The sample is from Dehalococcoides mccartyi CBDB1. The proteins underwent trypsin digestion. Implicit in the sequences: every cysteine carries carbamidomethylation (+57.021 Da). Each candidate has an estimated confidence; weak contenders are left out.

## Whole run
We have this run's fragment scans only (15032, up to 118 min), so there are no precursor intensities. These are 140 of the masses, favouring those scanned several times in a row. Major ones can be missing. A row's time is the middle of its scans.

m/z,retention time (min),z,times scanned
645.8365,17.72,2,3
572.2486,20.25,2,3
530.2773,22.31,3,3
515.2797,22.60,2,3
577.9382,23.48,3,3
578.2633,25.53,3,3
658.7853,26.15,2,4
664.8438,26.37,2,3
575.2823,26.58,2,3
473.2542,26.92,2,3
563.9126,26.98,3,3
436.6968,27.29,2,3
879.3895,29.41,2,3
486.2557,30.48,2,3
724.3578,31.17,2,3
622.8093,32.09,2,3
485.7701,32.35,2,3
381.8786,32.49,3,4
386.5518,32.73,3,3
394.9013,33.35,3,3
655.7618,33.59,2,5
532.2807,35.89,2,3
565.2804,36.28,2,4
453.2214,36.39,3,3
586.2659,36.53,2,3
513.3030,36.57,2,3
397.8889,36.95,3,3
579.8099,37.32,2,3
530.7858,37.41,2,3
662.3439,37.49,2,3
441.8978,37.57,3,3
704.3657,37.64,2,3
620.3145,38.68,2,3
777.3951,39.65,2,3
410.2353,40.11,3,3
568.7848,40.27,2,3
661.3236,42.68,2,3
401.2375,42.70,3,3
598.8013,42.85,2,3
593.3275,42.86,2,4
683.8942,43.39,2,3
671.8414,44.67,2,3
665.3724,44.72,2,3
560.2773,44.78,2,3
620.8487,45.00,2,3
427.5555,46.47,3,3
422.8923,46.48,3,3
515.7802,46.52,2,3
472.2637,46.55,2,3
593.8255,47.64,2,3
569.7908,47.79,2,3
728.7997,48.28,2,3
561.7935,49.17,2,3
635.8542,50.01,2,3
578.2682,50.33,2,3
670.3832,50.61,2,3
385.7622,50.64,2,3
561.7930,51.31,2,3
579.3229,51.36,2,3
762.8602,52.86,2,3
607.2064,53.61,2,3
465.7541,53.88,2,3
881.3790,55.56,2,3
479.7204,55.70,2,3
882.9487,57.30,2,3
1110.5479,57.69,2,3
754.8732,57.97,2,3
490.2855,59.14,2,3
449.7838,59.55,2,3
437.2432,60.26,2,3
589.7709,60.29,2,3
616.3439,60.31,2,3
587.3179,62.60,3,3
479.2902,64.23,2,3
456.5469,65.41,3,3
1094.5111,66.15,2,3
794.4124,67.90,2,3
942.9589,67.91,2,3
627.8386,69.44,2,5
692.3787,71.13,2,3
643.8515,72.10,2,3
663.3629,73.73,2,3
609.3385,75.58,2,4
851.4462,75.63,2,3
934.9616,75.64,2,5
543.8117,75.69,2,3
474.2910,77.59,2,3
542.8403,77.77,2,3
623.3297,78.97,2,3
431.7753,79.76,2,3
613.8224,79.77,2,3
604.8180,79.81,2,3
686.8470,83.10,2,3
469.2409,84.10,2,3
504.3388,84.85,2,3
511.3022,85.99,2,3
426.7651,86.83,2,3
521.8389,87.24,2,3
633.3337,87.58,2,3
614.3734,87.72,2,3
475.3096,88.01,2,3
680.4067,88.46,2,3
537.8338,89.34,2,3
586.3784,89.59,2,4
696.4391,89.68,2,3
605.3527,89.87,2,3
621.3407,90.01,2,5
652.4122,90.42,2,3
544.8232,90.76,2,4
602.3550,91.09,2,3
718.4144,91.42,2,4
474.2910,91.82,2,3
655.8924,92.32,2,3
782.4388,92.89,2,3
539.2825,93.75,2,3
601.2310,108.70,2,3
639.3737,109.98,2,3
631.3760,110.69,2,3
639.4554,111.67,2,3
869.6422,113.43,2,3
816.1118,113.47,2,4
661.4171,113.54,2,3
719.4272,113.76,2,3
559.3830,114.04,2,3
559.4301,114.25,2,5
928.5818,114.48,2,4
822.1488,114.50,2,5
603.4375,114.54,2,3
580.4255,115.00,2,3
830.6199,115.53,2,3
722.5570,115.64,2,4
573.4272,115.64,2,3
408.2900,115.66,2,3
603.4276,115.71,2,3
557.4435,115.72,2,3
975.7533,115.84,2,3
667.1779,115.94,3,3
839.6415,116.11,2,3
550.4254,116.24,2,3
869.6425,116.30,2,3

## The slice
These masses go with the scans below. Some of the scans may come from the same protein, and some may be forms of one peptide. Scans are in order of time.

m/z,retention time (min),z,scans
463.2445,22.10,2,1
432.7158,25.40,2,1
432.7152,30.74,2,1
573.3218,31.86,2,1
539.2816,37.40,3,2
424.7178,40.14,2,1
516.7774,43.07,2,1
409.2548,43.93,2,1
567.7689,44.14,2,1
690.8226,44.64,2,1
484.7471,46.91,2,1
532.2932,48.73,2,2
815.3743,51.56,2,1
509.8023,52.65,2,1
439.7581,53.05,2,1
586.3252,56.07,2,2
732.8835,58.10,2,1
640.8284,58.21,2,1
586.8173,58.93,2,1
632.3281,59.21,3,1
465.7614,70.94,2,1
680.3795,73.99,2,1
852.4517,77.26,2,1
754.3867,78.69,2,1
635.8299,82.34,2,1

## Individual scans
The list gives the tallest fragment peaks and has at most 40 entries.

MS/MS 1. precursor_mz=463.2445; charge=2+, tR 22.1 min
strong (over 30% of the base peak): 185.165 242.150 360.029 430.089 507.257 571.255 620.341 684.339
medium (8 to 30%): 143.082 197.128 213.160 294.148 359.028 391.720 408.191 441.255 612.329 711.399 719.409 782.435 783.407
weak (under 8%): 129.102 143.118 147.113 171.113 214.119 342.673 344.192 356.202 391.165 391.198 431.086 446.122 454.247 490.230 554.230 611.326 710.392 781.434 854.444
Matched peaks: 147.11 is y1; 294.15 is y2; 408.19 is y3; 571.26 is y4; 684.34 is y5; 342.67 is y5++; 783.41 is y6; 854.44 is y7; 143.08 is b2; 242.15 is b3; 129.10 is y1-H2O; 344.19 is y3-CH4SO; 391.17 is y3-NH3; 507.26 is y4-CH4SO; 554.23 is y4-NH3; 620.34 is y5-CH4SO; 719.41 is y6-CH4SO; 143.12 is int(AV-CO); 171.11 is int(AV); 185.17 is int(VI-CO); 213.16 is int(VI); 391.20 is int(IYN)
What it could be:
1. AAVIYNM[Oxidation]K - 0.99

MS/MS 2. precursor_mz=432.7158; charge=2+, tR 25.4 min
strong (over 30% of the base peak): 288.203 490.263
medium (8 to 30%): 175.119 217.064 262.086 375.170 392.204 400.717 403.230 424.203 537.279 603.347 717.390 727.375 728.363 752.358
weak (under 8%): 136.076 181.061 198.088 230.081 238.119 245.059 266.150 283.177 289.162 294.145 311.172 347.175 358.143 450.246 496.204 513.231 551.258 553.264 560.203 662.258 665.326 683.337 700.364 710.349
Matched peaks: 175.12 is y1; 288.20 is y2; 403.23 is y3; 490.26 is y4; 603.35 is y5; 717.39 is y6; 262.09 is b2; 375.17 is b3; 700.36 is y6-NH3; 198.09 is b2-CH4SO; 245.06 is b2-NH3; 311.17 is b3-CH4SO; 358.14 is b3-NH3; 513.23 is b5-CH4SO; 560.20 is b5-NH3; 347.18 is a3; 400.72 is parent-CH4SO++; 424.20 is parent-NH3++
What it could be:
1. M[Oxidation]NLSDLR - 0.85
2. M[Oxidation]NISDIR - 0.10
Leucine and isoleucine cannot be told apart here.

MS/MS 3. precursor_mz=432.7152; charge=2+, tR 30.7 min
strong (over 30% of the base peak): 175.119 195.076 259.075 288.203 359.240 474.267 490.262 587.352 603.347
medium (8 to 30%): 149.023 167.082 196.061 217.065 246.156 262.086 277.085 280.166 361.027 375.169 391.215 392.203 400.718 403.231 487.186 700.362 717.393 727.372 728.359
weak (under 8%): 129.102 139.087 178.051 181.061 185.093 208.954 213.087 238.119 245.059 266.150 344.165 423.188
The same precursor as scan 2, but 5 min later. Recurring here: that scan's b2, b3, y1, y2, y3, y4, y5 and y6.
Matched peaks: 175.12 is y1; 288.20 is y2; 403.23 is y3; 490.26 is y4; 603.35 is y5; 717.39 is y6; 262.09 is b2; 375.17 is b3; 700.36 is y6-NH3; 245.06 is b2-NH3; 400.72 is parent-CH4SO++
What it could be:
1. M[Oxidation]NLSDLR - 0.85
2. M[Oxidation]NISDIR - 0.10
Leucine and isoleucine cannot be told apart here.

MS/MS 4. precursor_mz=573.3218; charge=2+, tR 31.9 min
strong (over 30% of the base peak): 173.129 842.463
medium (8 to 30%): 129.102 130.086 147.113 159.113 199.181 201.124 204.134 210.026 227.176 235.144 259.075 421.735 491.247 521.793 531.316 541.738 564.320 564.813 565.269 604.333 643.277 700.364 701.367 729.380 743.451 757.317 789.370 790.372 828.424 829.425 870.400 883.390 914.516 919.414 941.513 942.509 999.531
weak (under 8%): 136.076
Matched peaks: 147.11 is y1; 204.13 is y2; 700.36 is b6; 828.42 is b7; 941.51 is b8; 129.10 is y1-H2O; 130.09 is y1-NH3; 729.38 is y7-NH3; 701.37 is b6 isotope; 829.43 is b7 isotope; 942.51 is b8 isotope
What it could be:
1. RLEVSDQIGK isolated at M+1 - 0.85
2. something else - 0.15

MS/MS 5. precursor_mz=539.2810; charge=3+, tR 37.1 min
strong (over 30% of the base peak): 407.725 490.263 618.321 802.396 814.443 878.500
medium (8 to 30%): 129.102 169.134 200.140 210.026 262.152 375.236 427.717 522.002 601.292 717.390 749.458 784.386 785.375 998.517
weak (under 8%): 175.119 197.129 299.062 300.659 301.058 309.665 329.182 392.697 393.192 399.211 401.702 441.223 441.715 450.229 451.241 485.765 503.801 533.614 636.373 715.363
Matched peaks: 175.12 is y1; 262.15 is y2; 375.24 is y3; 490.26 is y4; 618.32 is y5; 309.67 is y5++; 717.39 is y6; 814.44 is y7; 407.73 is y7++; 451.24 is y8++; 715.36 is b6; 802.40 is b7; 401.70 is b7++; 450.23 is b8++; 998.52 is b9; 601.29 is y5-NH3; 300.66 is y5-H2O++; 399.21 is y7-NH3++; 784.39 is b7-H2O; 785.38 is b7-NH3; 392.70 is b7-H2O++; 393.19 is b7-NH3++; 441.22 is b8-H2O++; 441.72 is b8-NH3++; 169.13 is int(PV-CO); 197.13 is int(PV)
What it could be:
1. IKEETNSPVQDLSR - 0.98

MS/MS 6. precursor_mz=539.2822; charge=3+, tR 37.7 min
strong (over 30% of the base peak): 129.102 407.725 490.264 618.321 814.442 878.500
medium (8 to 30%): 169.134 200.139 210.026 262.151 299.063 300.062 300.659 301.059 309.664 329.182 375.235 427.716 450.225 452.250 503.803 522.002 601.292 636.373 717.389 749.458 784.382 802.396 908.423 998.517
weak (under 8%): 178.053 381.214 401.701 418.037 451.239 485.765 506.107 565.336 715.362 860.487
The same precursor as scan 5. Shared peaks include that scan's y3, y4, y5, y5++, y6, y7, y7++ and y8++.
Matched peaks: 262.15 is y2; 375.24 is y3; 490.26 is y4; 618.32 is y5; 309.66 is y5++; 717.39 is y6; 814.44 is y7; 407.73 is y7++; 451.24 is y8++; 715.36 is b6; 802.40 is b7; 401.70 is b7++; 450.23 is b8++; 998.52 is b9; 601.29 is y5-NH3; 300.66 is y5-H2O++; 784.38 is b7-H2O
What it could be:
1. IKEETNSPVQDLSR - 0.98

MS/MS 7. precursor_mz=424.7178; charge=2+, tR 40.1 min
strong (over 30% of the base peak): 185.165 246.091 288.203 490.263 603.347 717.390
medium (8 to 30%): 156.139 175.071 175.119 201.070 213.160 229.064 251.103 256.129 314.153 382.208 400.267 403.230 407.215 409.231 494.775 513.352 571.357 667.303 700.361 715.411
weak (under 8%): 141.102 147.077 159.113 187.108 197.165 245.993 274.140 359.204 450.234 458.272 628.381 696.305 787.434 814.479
Against scan 3, this peptide measures about 15.99 Da lighter. Shared peaks include that scan's y1, y2, y3, y4, y5 and y6. Shifted by that mass: scan 3's b2 to 246.09.
Matched peaks: 175.12 is y1; 288.20 is y2; 403.23 is y3; 490.26 is y4; 603.35 is y5; 717.39 is y6; 246.09 is b2; 700.36 is y6-NH3; 229.06 is b2-NH3
What it could be:
1. MNLSDLR - 0.85
2. MNISDIR - 0.10
Leucine and isoleucine cannot be told apart here.

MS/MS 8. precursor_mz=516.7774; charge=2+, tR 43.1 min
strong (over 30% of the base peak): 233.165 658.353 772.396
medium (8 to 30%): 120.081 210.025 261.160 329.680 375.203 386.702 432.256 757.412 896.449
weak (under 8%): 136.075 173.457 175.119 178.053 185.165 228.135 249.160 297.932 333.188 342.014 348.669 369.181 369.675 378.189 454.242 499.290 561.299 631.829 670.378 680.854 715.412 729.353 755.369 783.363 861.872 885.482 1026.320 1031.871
Matched peaks: 175.12 is y1; 333.19 is y3; 432.26 is y4; 561.30 is y5; 658.35 is y6; 329.68 is y6++; 772.40 is y7; 386.70 is y7++; 885.48 is y8; 261.16 is b2; 375.20 is b3; 755.37 is y7-NH3; 378.19 is y7-NH3++; 454.24 is b4-H2O; 233.17 is a2; 228.14 is int(LN); 120.08 is F immonium
What it could be:
1. FLNPEVASR - 0.99

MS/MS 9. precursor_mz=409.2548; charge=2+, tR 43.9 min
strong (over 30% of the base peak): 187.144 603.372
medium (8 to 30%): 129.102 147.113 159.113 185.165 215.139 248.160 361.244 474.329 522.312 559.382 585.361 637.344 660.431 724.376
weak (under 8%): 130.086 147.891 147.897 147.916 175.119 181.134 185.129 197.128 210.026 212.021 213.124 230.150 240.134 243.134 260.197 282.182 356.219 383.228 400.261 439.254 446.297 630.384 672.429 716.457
Matched peaks: 147.11 is y1; 248.16 is y2; 361.24 is y3; 474.33 is y4; 603.37 is y5; 716.46 is y6; 215.14 is b2; 129.10 is y1-H2O; 130.09 is y1-NH3; 230.15 is y2-H2O; 585.36 is y5-H2O; 197.13 is b2-H2O; 439.25 is b4-H2O; 187.14 is a2; 243.13 is int(IE); 356.22 is int(IEL)
What it could be:
1. TIELLTK - 0.95

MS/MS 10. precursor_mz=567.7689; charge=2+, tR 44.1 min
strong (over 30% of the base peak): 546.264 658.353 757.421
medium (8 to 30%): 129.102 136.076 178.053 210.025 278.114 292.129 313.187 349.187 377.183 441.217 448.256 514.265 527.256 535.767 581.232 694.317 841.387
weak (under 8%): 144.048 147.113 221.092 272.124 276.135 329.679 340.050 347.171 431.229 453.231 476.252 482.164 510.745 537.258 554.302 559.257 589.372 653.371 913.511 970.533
Matched peaks: 147.11 is y1; 441.22 is y3; 554.30 is y4; 653.37 is y5; 453.23 is y7++; 510.75 is y8++; 482.16 is b4; 581.23 is b5; 694.32 is b6; 841.39 is b7; 129.10 is y1-H2O; 589.37 is y5-CH4SO; 535.77 is parent-CH4SO++; 559.26 is parent-NH3++
What it could be:
1. [Carbamyl]-ADDHVIFM[Oxidation]K - 0.80
2. something else - 0.20

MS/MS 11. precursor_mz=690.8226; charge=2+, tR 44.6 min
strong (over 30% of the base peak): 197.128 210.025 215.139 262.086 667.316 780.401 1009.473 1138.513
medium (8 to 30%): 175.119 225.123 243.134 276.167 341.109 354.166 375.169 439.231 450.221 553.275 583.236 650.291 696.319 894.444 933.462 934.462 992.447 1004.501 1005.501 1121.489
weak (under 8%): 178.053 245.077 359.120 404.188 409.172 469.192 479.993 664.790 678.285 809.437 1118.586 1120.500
Matched peaks: 175.12 is y1; 276.17 is y2; 439.23 is y3; 553.28 is y4; 667.32 is y5; 780.40 is y6; 894.44 is y7; 1009.47 is y8; 1138.51 is y9; 243.13 is b2; 650.29 is y5-NH3; 992.45 is y8-NH3; 1120.50 is y9-H2O; 1121.49 is y9-NH3; 225.12 is b2-H2O; 354.17 is b3-H2O; 469.19 is b4-H2O; 583.24 is b5-H2O; 696.32 is b6-H2O; 215.14 is a2; 245.08 is int(ED); 341.11 is int(EDN-H2O); 359.12 is int(EDN)
What it could be:
1. EIEDNINNYTR - 0.99

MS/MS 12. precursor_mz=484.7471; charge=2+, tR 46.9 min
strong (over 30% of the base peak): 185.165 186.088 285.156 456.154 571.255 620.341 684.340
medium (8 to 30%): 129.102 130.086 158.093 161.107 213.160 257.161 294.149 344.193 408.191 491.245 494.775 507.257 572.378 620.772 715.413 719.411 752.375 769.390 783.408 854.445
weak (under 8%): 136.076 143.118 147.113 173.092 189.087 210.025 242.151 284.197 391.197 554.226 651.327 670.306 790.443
Against scan 1, the neutral mass is about 43.01 Da heavier. Shared peaks include scan 1's y1, y2, y3, y4, y5, y6 and y7. Moved by the same mass: scan 1's b2 to 186.09, b3 to 285.16.
Matched peaks: 147.11 is y1; 294.15 is y2; 408.19 is y3; 571.26 is y4; 684.34 is y5; 783.41 is y6; 854.45 is y7; 186.09 is b2; 285.16 is b3; 129.10 is y1-H2O; 130.09 is y1-NH3; 344.19 is y3-CH4SO; 507.26 is y4-CH4SO; 554.23 is y4-NH3; 620.34 is y5-CH4SO; 719.41 is y6-CH4SO; 790.44 is y7-CH4SO; 158.09 is a2; 257.16 is a3; 185.17 is int(VI-CO); 213.16 is int(VI); 284.20 is int(AVI); 391.20 is int(IYN); 136.08 is Y immonium
What it could be:
1. [Carbamyl]-AAVIYNM[Oxidation]K - 0.90

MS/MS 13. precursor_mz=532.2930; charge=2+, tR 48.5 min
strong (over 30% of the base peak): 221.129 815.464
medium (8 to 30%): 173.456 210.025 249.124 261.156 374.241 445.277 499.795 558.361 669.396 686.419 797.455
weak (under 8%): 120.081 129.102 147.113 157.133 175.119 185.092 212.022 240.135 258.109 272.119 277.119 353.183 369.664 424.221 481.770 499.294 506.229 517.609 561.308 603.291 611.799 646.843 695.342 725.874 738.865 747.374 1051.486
Matched peaks: 147.11 is y1; 261.16 is y2; 374.24 is y3; 445.28 is y4; 558.36 is y5; 686.42 is y6; 815.46 is y7; 481.77 is y8++; 249.12 is b2; 506.23 is b4; 129.10 is y1-H2O; 669.40 is y6-NH3; 797.46 is y7-H2O; 221.13 is a2; 258.11 is int(EQ); 277.12 is int(FE); 120.08 is F immonium
What it could be:
1. TFEQIALNK - 0.99

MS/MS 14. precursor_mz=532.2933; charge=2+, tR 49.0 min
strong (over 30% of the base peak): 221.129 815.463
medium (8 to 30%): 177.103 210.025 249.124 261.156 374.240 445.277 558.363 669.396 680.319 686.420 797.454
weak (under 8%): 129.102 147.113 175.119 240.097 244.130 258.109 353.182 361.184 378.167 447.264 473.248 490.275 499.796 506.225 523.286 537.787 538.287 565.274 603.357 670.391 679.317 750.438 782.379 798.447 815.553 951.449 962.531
Same precursor as scan 13. Recurring here: that scan's b4, y1, y2, y3, y4, y5, y6 and y7.
Matched peaks: 147.11 is y1; 261.16 is y2; 374.24 is y3; 445.28 is y4; 558.36 is y5; 686.42 is y6; 815.46 is y7; 962.53 is y8; 249.12 is b2; 378.17 is b3; 506.23 is b4; 129.10 is y1-H2O; 244.13 is y2-NH3; 669.40 is y6-NH3; 797.45 is y7-H2O; 221.13 is a2; 523.29 is parent-H2O++; 240.10 is int(EQ-H2O); 258.11 is int(EQ)
What it could be:
1. TFEQIALNK - 0.99

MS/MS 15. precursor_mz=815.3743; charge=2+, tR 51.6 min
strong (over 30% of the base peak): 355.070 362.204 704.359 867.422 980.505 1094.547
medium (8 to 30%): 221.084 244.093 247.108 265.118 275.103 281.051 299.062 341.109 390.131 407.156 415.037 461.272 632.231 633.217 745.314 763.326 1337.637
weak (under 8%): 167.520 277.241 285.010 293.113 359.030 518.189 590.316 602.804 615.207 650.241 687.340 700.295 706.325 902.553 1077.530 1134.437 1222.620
Matched peaks: 362.20 is y3; 461.27 is y4; 590.32 is y5; 704.36 is y6; 867.42 is y7; 980.51 is y8; 1094.55 is y9; 1337.64 is y11; 293.11 is b2; 650.24 is b5; 763.33 is b6; 1077.53 is y9-NH3; 602.80 is y10-H2O++; 275.10 is b2-H2O; 390.13 is b3-H2O; 518.19 is b4-H2O; 632.23 is b5-H2O; 633.22 is b5-NH3; 745.31 is b6-H2O; 265.12 is a2; 244.09 is int(DQ); 407.16 is int(YDQ)
What it could be:
1. EYDQNIYNEVSQK - 0.99

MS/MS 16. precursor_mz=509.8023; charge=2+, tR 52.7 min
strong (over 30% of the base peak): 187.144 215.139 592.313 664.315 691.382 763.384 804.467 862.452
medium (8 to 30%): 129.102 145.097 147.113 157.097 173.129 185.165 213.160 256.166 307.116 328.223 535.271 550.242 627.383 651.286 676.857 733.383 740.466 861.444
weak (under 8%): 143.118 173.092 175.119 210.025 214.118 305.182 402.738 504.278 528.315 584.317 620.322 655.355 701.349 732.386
Matched peaks: 147.11 is y1; 592.31 is y5; 691.38 is y6; 804.47 is y7; 402.74 is y7++; 215.14 is b2; 328.22 is b3; 129.10 is y1-H2O; 528.32 is y5-CH4SO; 627.38 is y6-CH4SO; 740.47 is y7-CH4SO; 187.14 is a2; 157.10 is int(VG); 185.17 is int(LV-CO); 213.16 is int(LV)
What it could be:
1. TLLVGM[Oxidation]LQK - 0.99

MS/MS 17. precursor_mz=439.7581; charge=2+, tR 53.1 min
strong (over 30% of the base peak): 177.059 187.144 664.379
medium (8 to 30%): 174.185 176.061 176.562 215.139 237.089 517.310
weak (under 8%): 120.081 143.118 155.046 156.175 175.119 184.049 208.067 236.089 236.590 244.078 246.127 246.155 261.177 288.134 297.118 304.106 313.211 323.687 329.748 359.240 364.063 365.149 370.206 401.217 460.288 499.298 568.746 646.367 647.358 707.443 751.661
Matched peaks: 175.12 is y1; 246.16 is y2; 359.24 is y3; 460.29 is y4; 517.31 is y5; 664.38 is y6; 215.14 is b2; 499.30 is y5-H2O; 646.37 is y6-H2O; 647.36 is y6-NH3; 323.69 is y6-H2O++; 401.22 is b4-H2O; 187.14 is a2; 120.08 is F immonium
What it could be:
1. TIFGTIAR - 0.99

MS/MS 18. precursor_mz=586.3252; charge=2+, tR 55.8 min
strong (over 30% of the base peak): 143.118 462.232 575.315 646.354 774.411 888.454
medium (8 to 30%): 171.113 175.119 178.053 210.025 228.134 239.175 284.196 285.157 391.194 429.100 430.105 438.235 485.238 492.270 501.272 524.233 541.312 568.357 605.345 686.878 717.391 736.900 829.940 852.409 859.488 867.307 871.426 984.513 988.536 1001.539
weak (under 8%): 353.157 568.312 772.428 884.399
Matched peaks: 175.12 is y1; 391.19 is y3; 462.23 is y4; 575.32 is y5; 646.35 is y6; 717.39 is y7; 774.41 is y8; 888.45 is y9; 1001.54 is y10; 501.27 is y10++; 171.11 is b2; 284.20 is b3; 871.43 is y9-NH3; 984.51 is y10-NH3; 492.27 is y10-H2O++; 438.24 is b5-NH3; 143.12 is a2; 228.13 is int(LN); 285.16 is int(LNG)
What it could be:
1. GLLNGAAIASER - 0.99

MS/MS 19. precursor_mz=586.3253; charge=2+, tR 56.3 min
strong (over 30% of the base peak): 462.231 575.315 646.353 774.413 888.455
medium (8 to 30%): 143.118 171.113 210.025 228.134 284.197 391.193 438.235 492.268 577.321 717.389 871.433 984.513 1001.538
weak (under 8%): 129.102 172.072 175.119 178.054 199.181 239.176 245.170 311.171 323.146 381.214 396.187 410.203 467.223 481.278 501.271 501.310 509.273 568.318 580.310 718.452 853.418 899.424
Same precursor as scan 18. Recurring here: scan 18's y4, y5, y6, y7, y8, y9, y10 and y10++.
Matched peaks: 175.12 is y1; 391.19 is y3; 462.23 is y4; 575.32 is y5; 646.35 is y6; 717.39 is y7; 774.41 is y8; 888.46 is y9; 1001.54 is y10; 501.27 is y10++; 171.11 is b2; 284.20 is b3; 871.43 is y9-NH3; 984.51 is y10-NH3; 492.27 is y10-H2O++; 381.21 is b4-NH3; 438.24 is b5-NH3; 509.27 is b6-NH3; 580.31 is b7-NH3; 143.12 is a2; 577.32 is parent-H2O++; 172.07 is int(NG); 228.13 is int(LN)
What it could be:
1. GLLNGAAIASER - 0.99

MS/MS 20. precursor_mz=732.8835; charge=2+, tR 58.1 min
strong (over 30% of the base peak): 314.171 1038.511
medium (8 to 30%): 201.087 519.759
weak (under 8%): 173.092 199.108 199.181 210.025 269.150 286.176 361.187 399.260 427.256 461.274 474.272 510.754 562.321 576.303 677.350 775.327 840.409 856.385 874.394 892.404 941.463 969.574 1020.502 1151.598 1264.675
Matched peaks: 461.27 is y5; 562.32 is y6; 677.35 is y7; 840.41 is y8; 941.46 is y9; 1038.51 is y10; 519.76 is y10++; 1151.60 is y11; 576.30 is y11++; 1264.68 is y12; 201.09 is b2; 314.17 is b3; 427.26 is b4; 1020.50 is y10-H2O; 510.75 is y10-H2O++; 173.09 is a2; 286.18 is a3; 399.26 is a4; 199.11 is int(PT)
What it could be:
1. AELIPTYDTAGSVK - 0.99

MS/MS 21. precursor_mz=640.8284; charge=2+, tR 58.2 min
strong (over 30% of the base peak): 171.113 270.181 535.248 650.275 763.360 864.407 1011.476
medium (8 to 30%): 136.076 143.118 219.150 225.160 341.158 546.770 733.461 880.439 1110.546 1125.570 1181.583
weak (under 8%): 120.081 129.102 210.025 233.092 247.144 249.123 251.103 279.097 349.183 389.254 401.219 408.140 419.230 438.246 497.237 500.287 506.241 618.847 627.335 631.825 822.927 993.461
Matched peaks: 349.18 is y3; 535.25 is y5; 650.28 is y6; 763.36 is y7; 864.41 is y8; 1011.48 is y9; 506.24 is y9++; 1110.55 is y10; 1181.58 is y11; 171.11 is b2; 270.18 is b3; 993.46 is y9-H2O; 497.24 is y9-H2O++; 546.77 is y10-H2O++; 500.29 is b5-H2O; 143.12 is a2; 631.83 is parent-H2O++; 219.15 is int(VF-CO); 247.14 is int(VF); 249.12 is int(FT); 419.23 is int(AVFT); 120.08 is F immonium
What it could be:
1. VAVFTLDGESSR - 0.99

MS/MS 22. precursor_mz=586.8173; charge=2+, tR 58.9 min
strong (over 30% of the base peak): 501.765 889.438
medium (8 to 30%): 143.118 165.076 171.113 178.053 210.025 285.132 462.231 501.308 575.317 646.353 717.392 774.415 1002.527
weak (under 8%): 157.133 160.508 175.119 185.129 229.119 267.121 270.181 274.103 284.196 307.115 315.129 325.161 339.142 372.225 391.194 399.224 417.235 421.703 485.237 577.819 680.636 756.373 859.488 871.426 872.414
Compared with scan 19, the neutral mass is about 0.98 Da heavier. Recurring here: that scan's b3, y1, y3, y4, y5, y6, y7 and y8. Moved by the same mass, divided by the ion's charge: scan 19's y9 to 889.44, y10 to 1002.53, y10++ to 501.77.
Matched peaks: 175.12 is y1; 391.19 is y3; 462.23 is y4; 575.32 is y5; 646.35 is y6; 717.39 is y7; 774.42 is y8; 889.44 is y9; 1002.53 is y10; 501.77 is y10++; 171.11 is b2; 284.20 is b3; 399.22 is b4; 871.43 is y9-H2O; 872.41 is y9-NH3; 143.12 is a2; 577.82 is parent-H2O++; 157.13 is int(AI-CO); 185.13 is int(AI); 229.12 is int(LN[Deamidated]); 315.13 is int(N[Deamidated]GAA)
What it could be:
1. GLLN[Deamidated]GAAIASER - 0.99

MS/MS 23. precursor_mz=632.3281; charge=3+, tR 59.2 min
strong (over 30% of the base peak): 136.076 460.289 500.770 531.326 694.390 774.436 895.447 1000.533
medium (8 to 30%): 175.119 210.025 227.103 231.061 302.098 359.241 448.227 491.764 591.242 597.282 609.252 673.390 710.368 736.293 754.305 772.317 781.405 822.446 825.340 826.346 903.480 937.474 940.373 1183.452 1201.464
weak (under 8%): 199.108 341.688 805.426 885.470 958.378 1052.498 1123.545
Matched peaks: 673.39 is y6; 774.44 is y7; 903.48 is y8; 1000.53 is y9; 500.77 is y9++; 597.28 is b5; 710.37 is b6; 781.41 is b7; 895.45 is b8; 448.23 is b8++; 885.47 is y8-H2O; 491.76 is y9-H2O++
What it could be:
1. VSHCLIANPETNLEAVK - 0.90
Looks chimeric with: QTEYSYADDQYATALR, charge 3, m/z 632.29; its peaks: 175.12 is y1; 359.24 is y3; 460.29 is y4; 531.33 is y5; 609.25 is b5; 694.39 is y6; 772.32 is b6; 822.45 is y7; 937.47 is y8; 958.38 is b8; 1052.50 is y9; 1123.55 is y10; 1201.46 is b10

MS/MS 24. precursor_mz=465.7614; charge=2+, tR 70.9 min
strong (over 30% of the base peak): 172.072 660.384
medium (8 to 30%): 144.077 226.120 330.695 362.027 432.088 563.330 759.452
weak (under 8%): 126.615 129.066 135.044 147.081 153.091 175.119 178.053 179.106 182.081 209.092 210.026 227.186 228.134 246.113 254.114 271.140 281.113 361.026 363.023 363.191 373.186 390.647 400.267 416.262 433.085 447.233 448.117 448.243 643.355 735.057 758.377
Matched peaks: -
What it could be: no peptide assigned

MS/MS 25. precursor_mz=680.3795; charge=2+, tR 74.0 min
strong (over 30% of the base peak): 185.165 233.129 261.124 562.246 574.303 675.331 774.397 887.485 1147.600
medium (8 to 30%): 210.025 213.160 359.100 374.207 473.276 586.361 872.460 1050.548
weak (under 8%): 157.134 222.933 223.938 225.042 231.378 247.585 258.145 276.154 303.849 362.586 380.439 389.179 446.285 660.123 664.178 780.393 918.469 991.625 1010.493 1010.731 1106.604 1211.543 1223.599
Matched peaks: 276.15 is y2; 562.25 is y5; 675.33 is y6; 774.40 is y7; 887.49 is y8; 1050.55 is y9; 1147.60 is y10; 574.30 is y10++; 213.16 is b2; 473.28 is b4; 586.36 is b5; 258.15 is y2-H2O; 185.17 is a2; 233.13 is int(PY-CO); 261.12 is int(PY); 374.21 is int(IPY)
What it could be:
1. VIPYLVLGNDEK - 0.99

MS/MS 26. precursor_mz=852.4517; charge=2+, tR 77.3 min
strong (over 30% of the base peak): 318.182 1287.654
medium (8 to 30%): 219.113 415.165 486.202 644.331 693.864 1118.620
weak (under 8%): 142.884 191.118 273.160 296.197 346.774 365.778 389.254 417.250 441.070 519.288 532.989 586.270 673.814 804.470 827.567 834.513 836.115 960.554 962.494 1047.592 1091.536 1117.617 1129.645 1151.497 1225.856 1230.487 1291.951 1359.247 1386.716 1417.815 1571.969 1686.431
Matched peaks: 519.29 is y5; 962.49 is y9; 1091.54 is y10; 1287.65 is y12; 644.33 is y12++; 1386.72 is y13; 693.86 is y13++; 219.11 is b2; 318.18 is b3; 417.25 is b4; 191.12 is a2; 389.25 is a4; 296.20 is int(VVP)
What it could be:
1. FAVVPVENSLEGSISR - 0.90

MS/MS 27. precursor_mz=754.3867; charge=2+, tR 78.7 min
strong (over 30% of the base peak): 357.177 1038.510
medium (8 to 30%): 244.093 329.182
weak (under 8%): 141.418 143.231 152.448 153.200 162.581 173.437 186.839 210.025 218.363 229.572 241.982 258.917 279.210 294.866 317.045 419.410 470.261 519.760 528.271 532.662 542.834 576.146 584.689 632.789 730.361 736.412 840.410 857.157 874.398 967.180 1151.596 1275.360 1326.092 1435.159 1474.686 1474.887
Matched peaks: 840.41 is y8; 1038.51 is y10; 519.76 is y10++; 1151.60 is y11; 244.09 is b2; 357.18 is b3; 470.26 is b4; 329.18 is a3
What it could be:
1. [Carbamyl]-AELIPTYDTAGSVK - 0.40
2. something else - 0.60

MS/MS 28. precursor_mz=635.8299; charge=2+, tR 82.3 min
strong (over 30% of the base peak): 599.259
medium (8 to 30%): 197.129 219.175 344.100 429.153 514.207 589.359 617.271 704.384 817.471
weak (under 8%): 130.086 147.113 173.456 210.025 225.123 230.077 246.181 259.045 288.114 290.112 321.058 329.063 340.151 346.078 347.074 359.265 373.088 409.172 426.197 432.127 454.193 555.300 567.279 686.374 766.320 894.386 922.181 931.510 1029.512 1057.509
Matched peaks: 147.11 is y1; 246.18 is y2; 359.27 is y3; 589.36 is y5; 704.38 is y6; 817.47 is y7; 931.51 is y8; 225.12 is b2; 340.15 is b3; 454.19 is b4; 567.28 is b5; 130.09 is y1-NH3; 686.37 is y6-H2O; 1029.51 is y9-NH3; 766.32 is b7-NH3; 894.39 is b8-H2O; 197.13 is a2; 426.20 is a4
What it could be:
1. [Gln->pyro-Glu]-QIDNLDTELVK - 0.99

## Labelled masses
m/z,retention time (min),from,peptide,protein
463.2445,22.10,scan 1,AAVIYNM[Oxidation]K,pheA
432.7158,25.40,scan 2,M[Oxidation]NLSDLR,pheA
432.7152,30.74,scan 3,M[Oxidation]NLSDLR,pheA
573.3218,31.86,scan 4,RLEVSDQIGK isolated at M+1,pheA
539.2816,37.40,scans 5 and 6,IKEETNSPVQDLSR,pheA
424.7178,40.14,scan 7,MNLSDLR,pheA
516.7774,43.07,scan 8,FLNPEVASR,cbdbA266
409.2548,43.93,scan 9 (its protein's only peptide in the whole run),TIELLTK,cbdbA911 (rests on one peptide)
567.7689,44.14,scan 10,[Carbamyl]-ADDHVIFM[Oxidation]K (uncertain),"pheA, if the peptide is right"
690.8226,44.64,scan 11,EIEDNINNYTR,pheA
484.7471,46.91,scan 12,[Carbamyl]-AAVIYNM[Oxidation]K,pheA
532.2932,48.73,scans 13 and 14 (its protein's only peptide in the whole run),TFEQIALNK,Elongation factor P (A0A2J1DU87) (rests on one peptide)
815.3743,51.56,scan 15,EYDQNIYNEVSQK,cbdbA266
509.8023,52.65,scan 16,TLLVGM[Oxidation]LQK,cbdbA266
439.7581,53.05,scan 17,TIFGTIAR,cbdbA266
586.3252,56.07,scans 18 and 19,GLLNGAAIASER,pheA
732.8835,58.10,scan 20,AELIPTYDTAGSVK,pheA
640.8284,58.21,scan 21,VAVFTLDGESSR,cbdbA266
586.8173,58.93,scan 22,GLLN[Deamidated]GAAIASER,pheA
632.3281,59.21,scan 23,VSHCLIANPETNLEAVK,pheA
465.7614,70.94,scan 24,unknown,-
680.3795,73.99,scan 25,VIPYLVLGNDEK,cbdbA266
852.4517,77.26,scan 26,FAVVPVENSLEGSISR,pheA
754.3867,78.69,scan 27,[Carbamyl]-AELIPTYDTAGSVK (only a guess),"pheA, if the peptide is right"
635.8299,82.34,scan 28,[Gln->pyro-Glu]-QIDNLDTELVK,pheA

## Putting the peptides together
- Scans 1, 2, 3, 4, 5, 6, 7, 11, 12, 18, 19, 20, 22, 23, 26 and 28: 10 peptides of Bifunctional chorismate mutase/prephenate dehydratase (pheA, A0A916KLX1). These scans cover residues 1-7, 9-19, 24-47, 132-147, 167-183, 204-217, 223-242 and 247-257 of its 358 residues. Scans 10 and 27 may belong here too.
- Scans 8, 15, 16, 17, 21 and 25: 6 peptides of Helicase HerA central domain-containing protein (cbdbA266, A0A916P3H0). These scans cover residues 90-101, 180-188, 225-236, 407-423 and 507-519 of its 530 residues.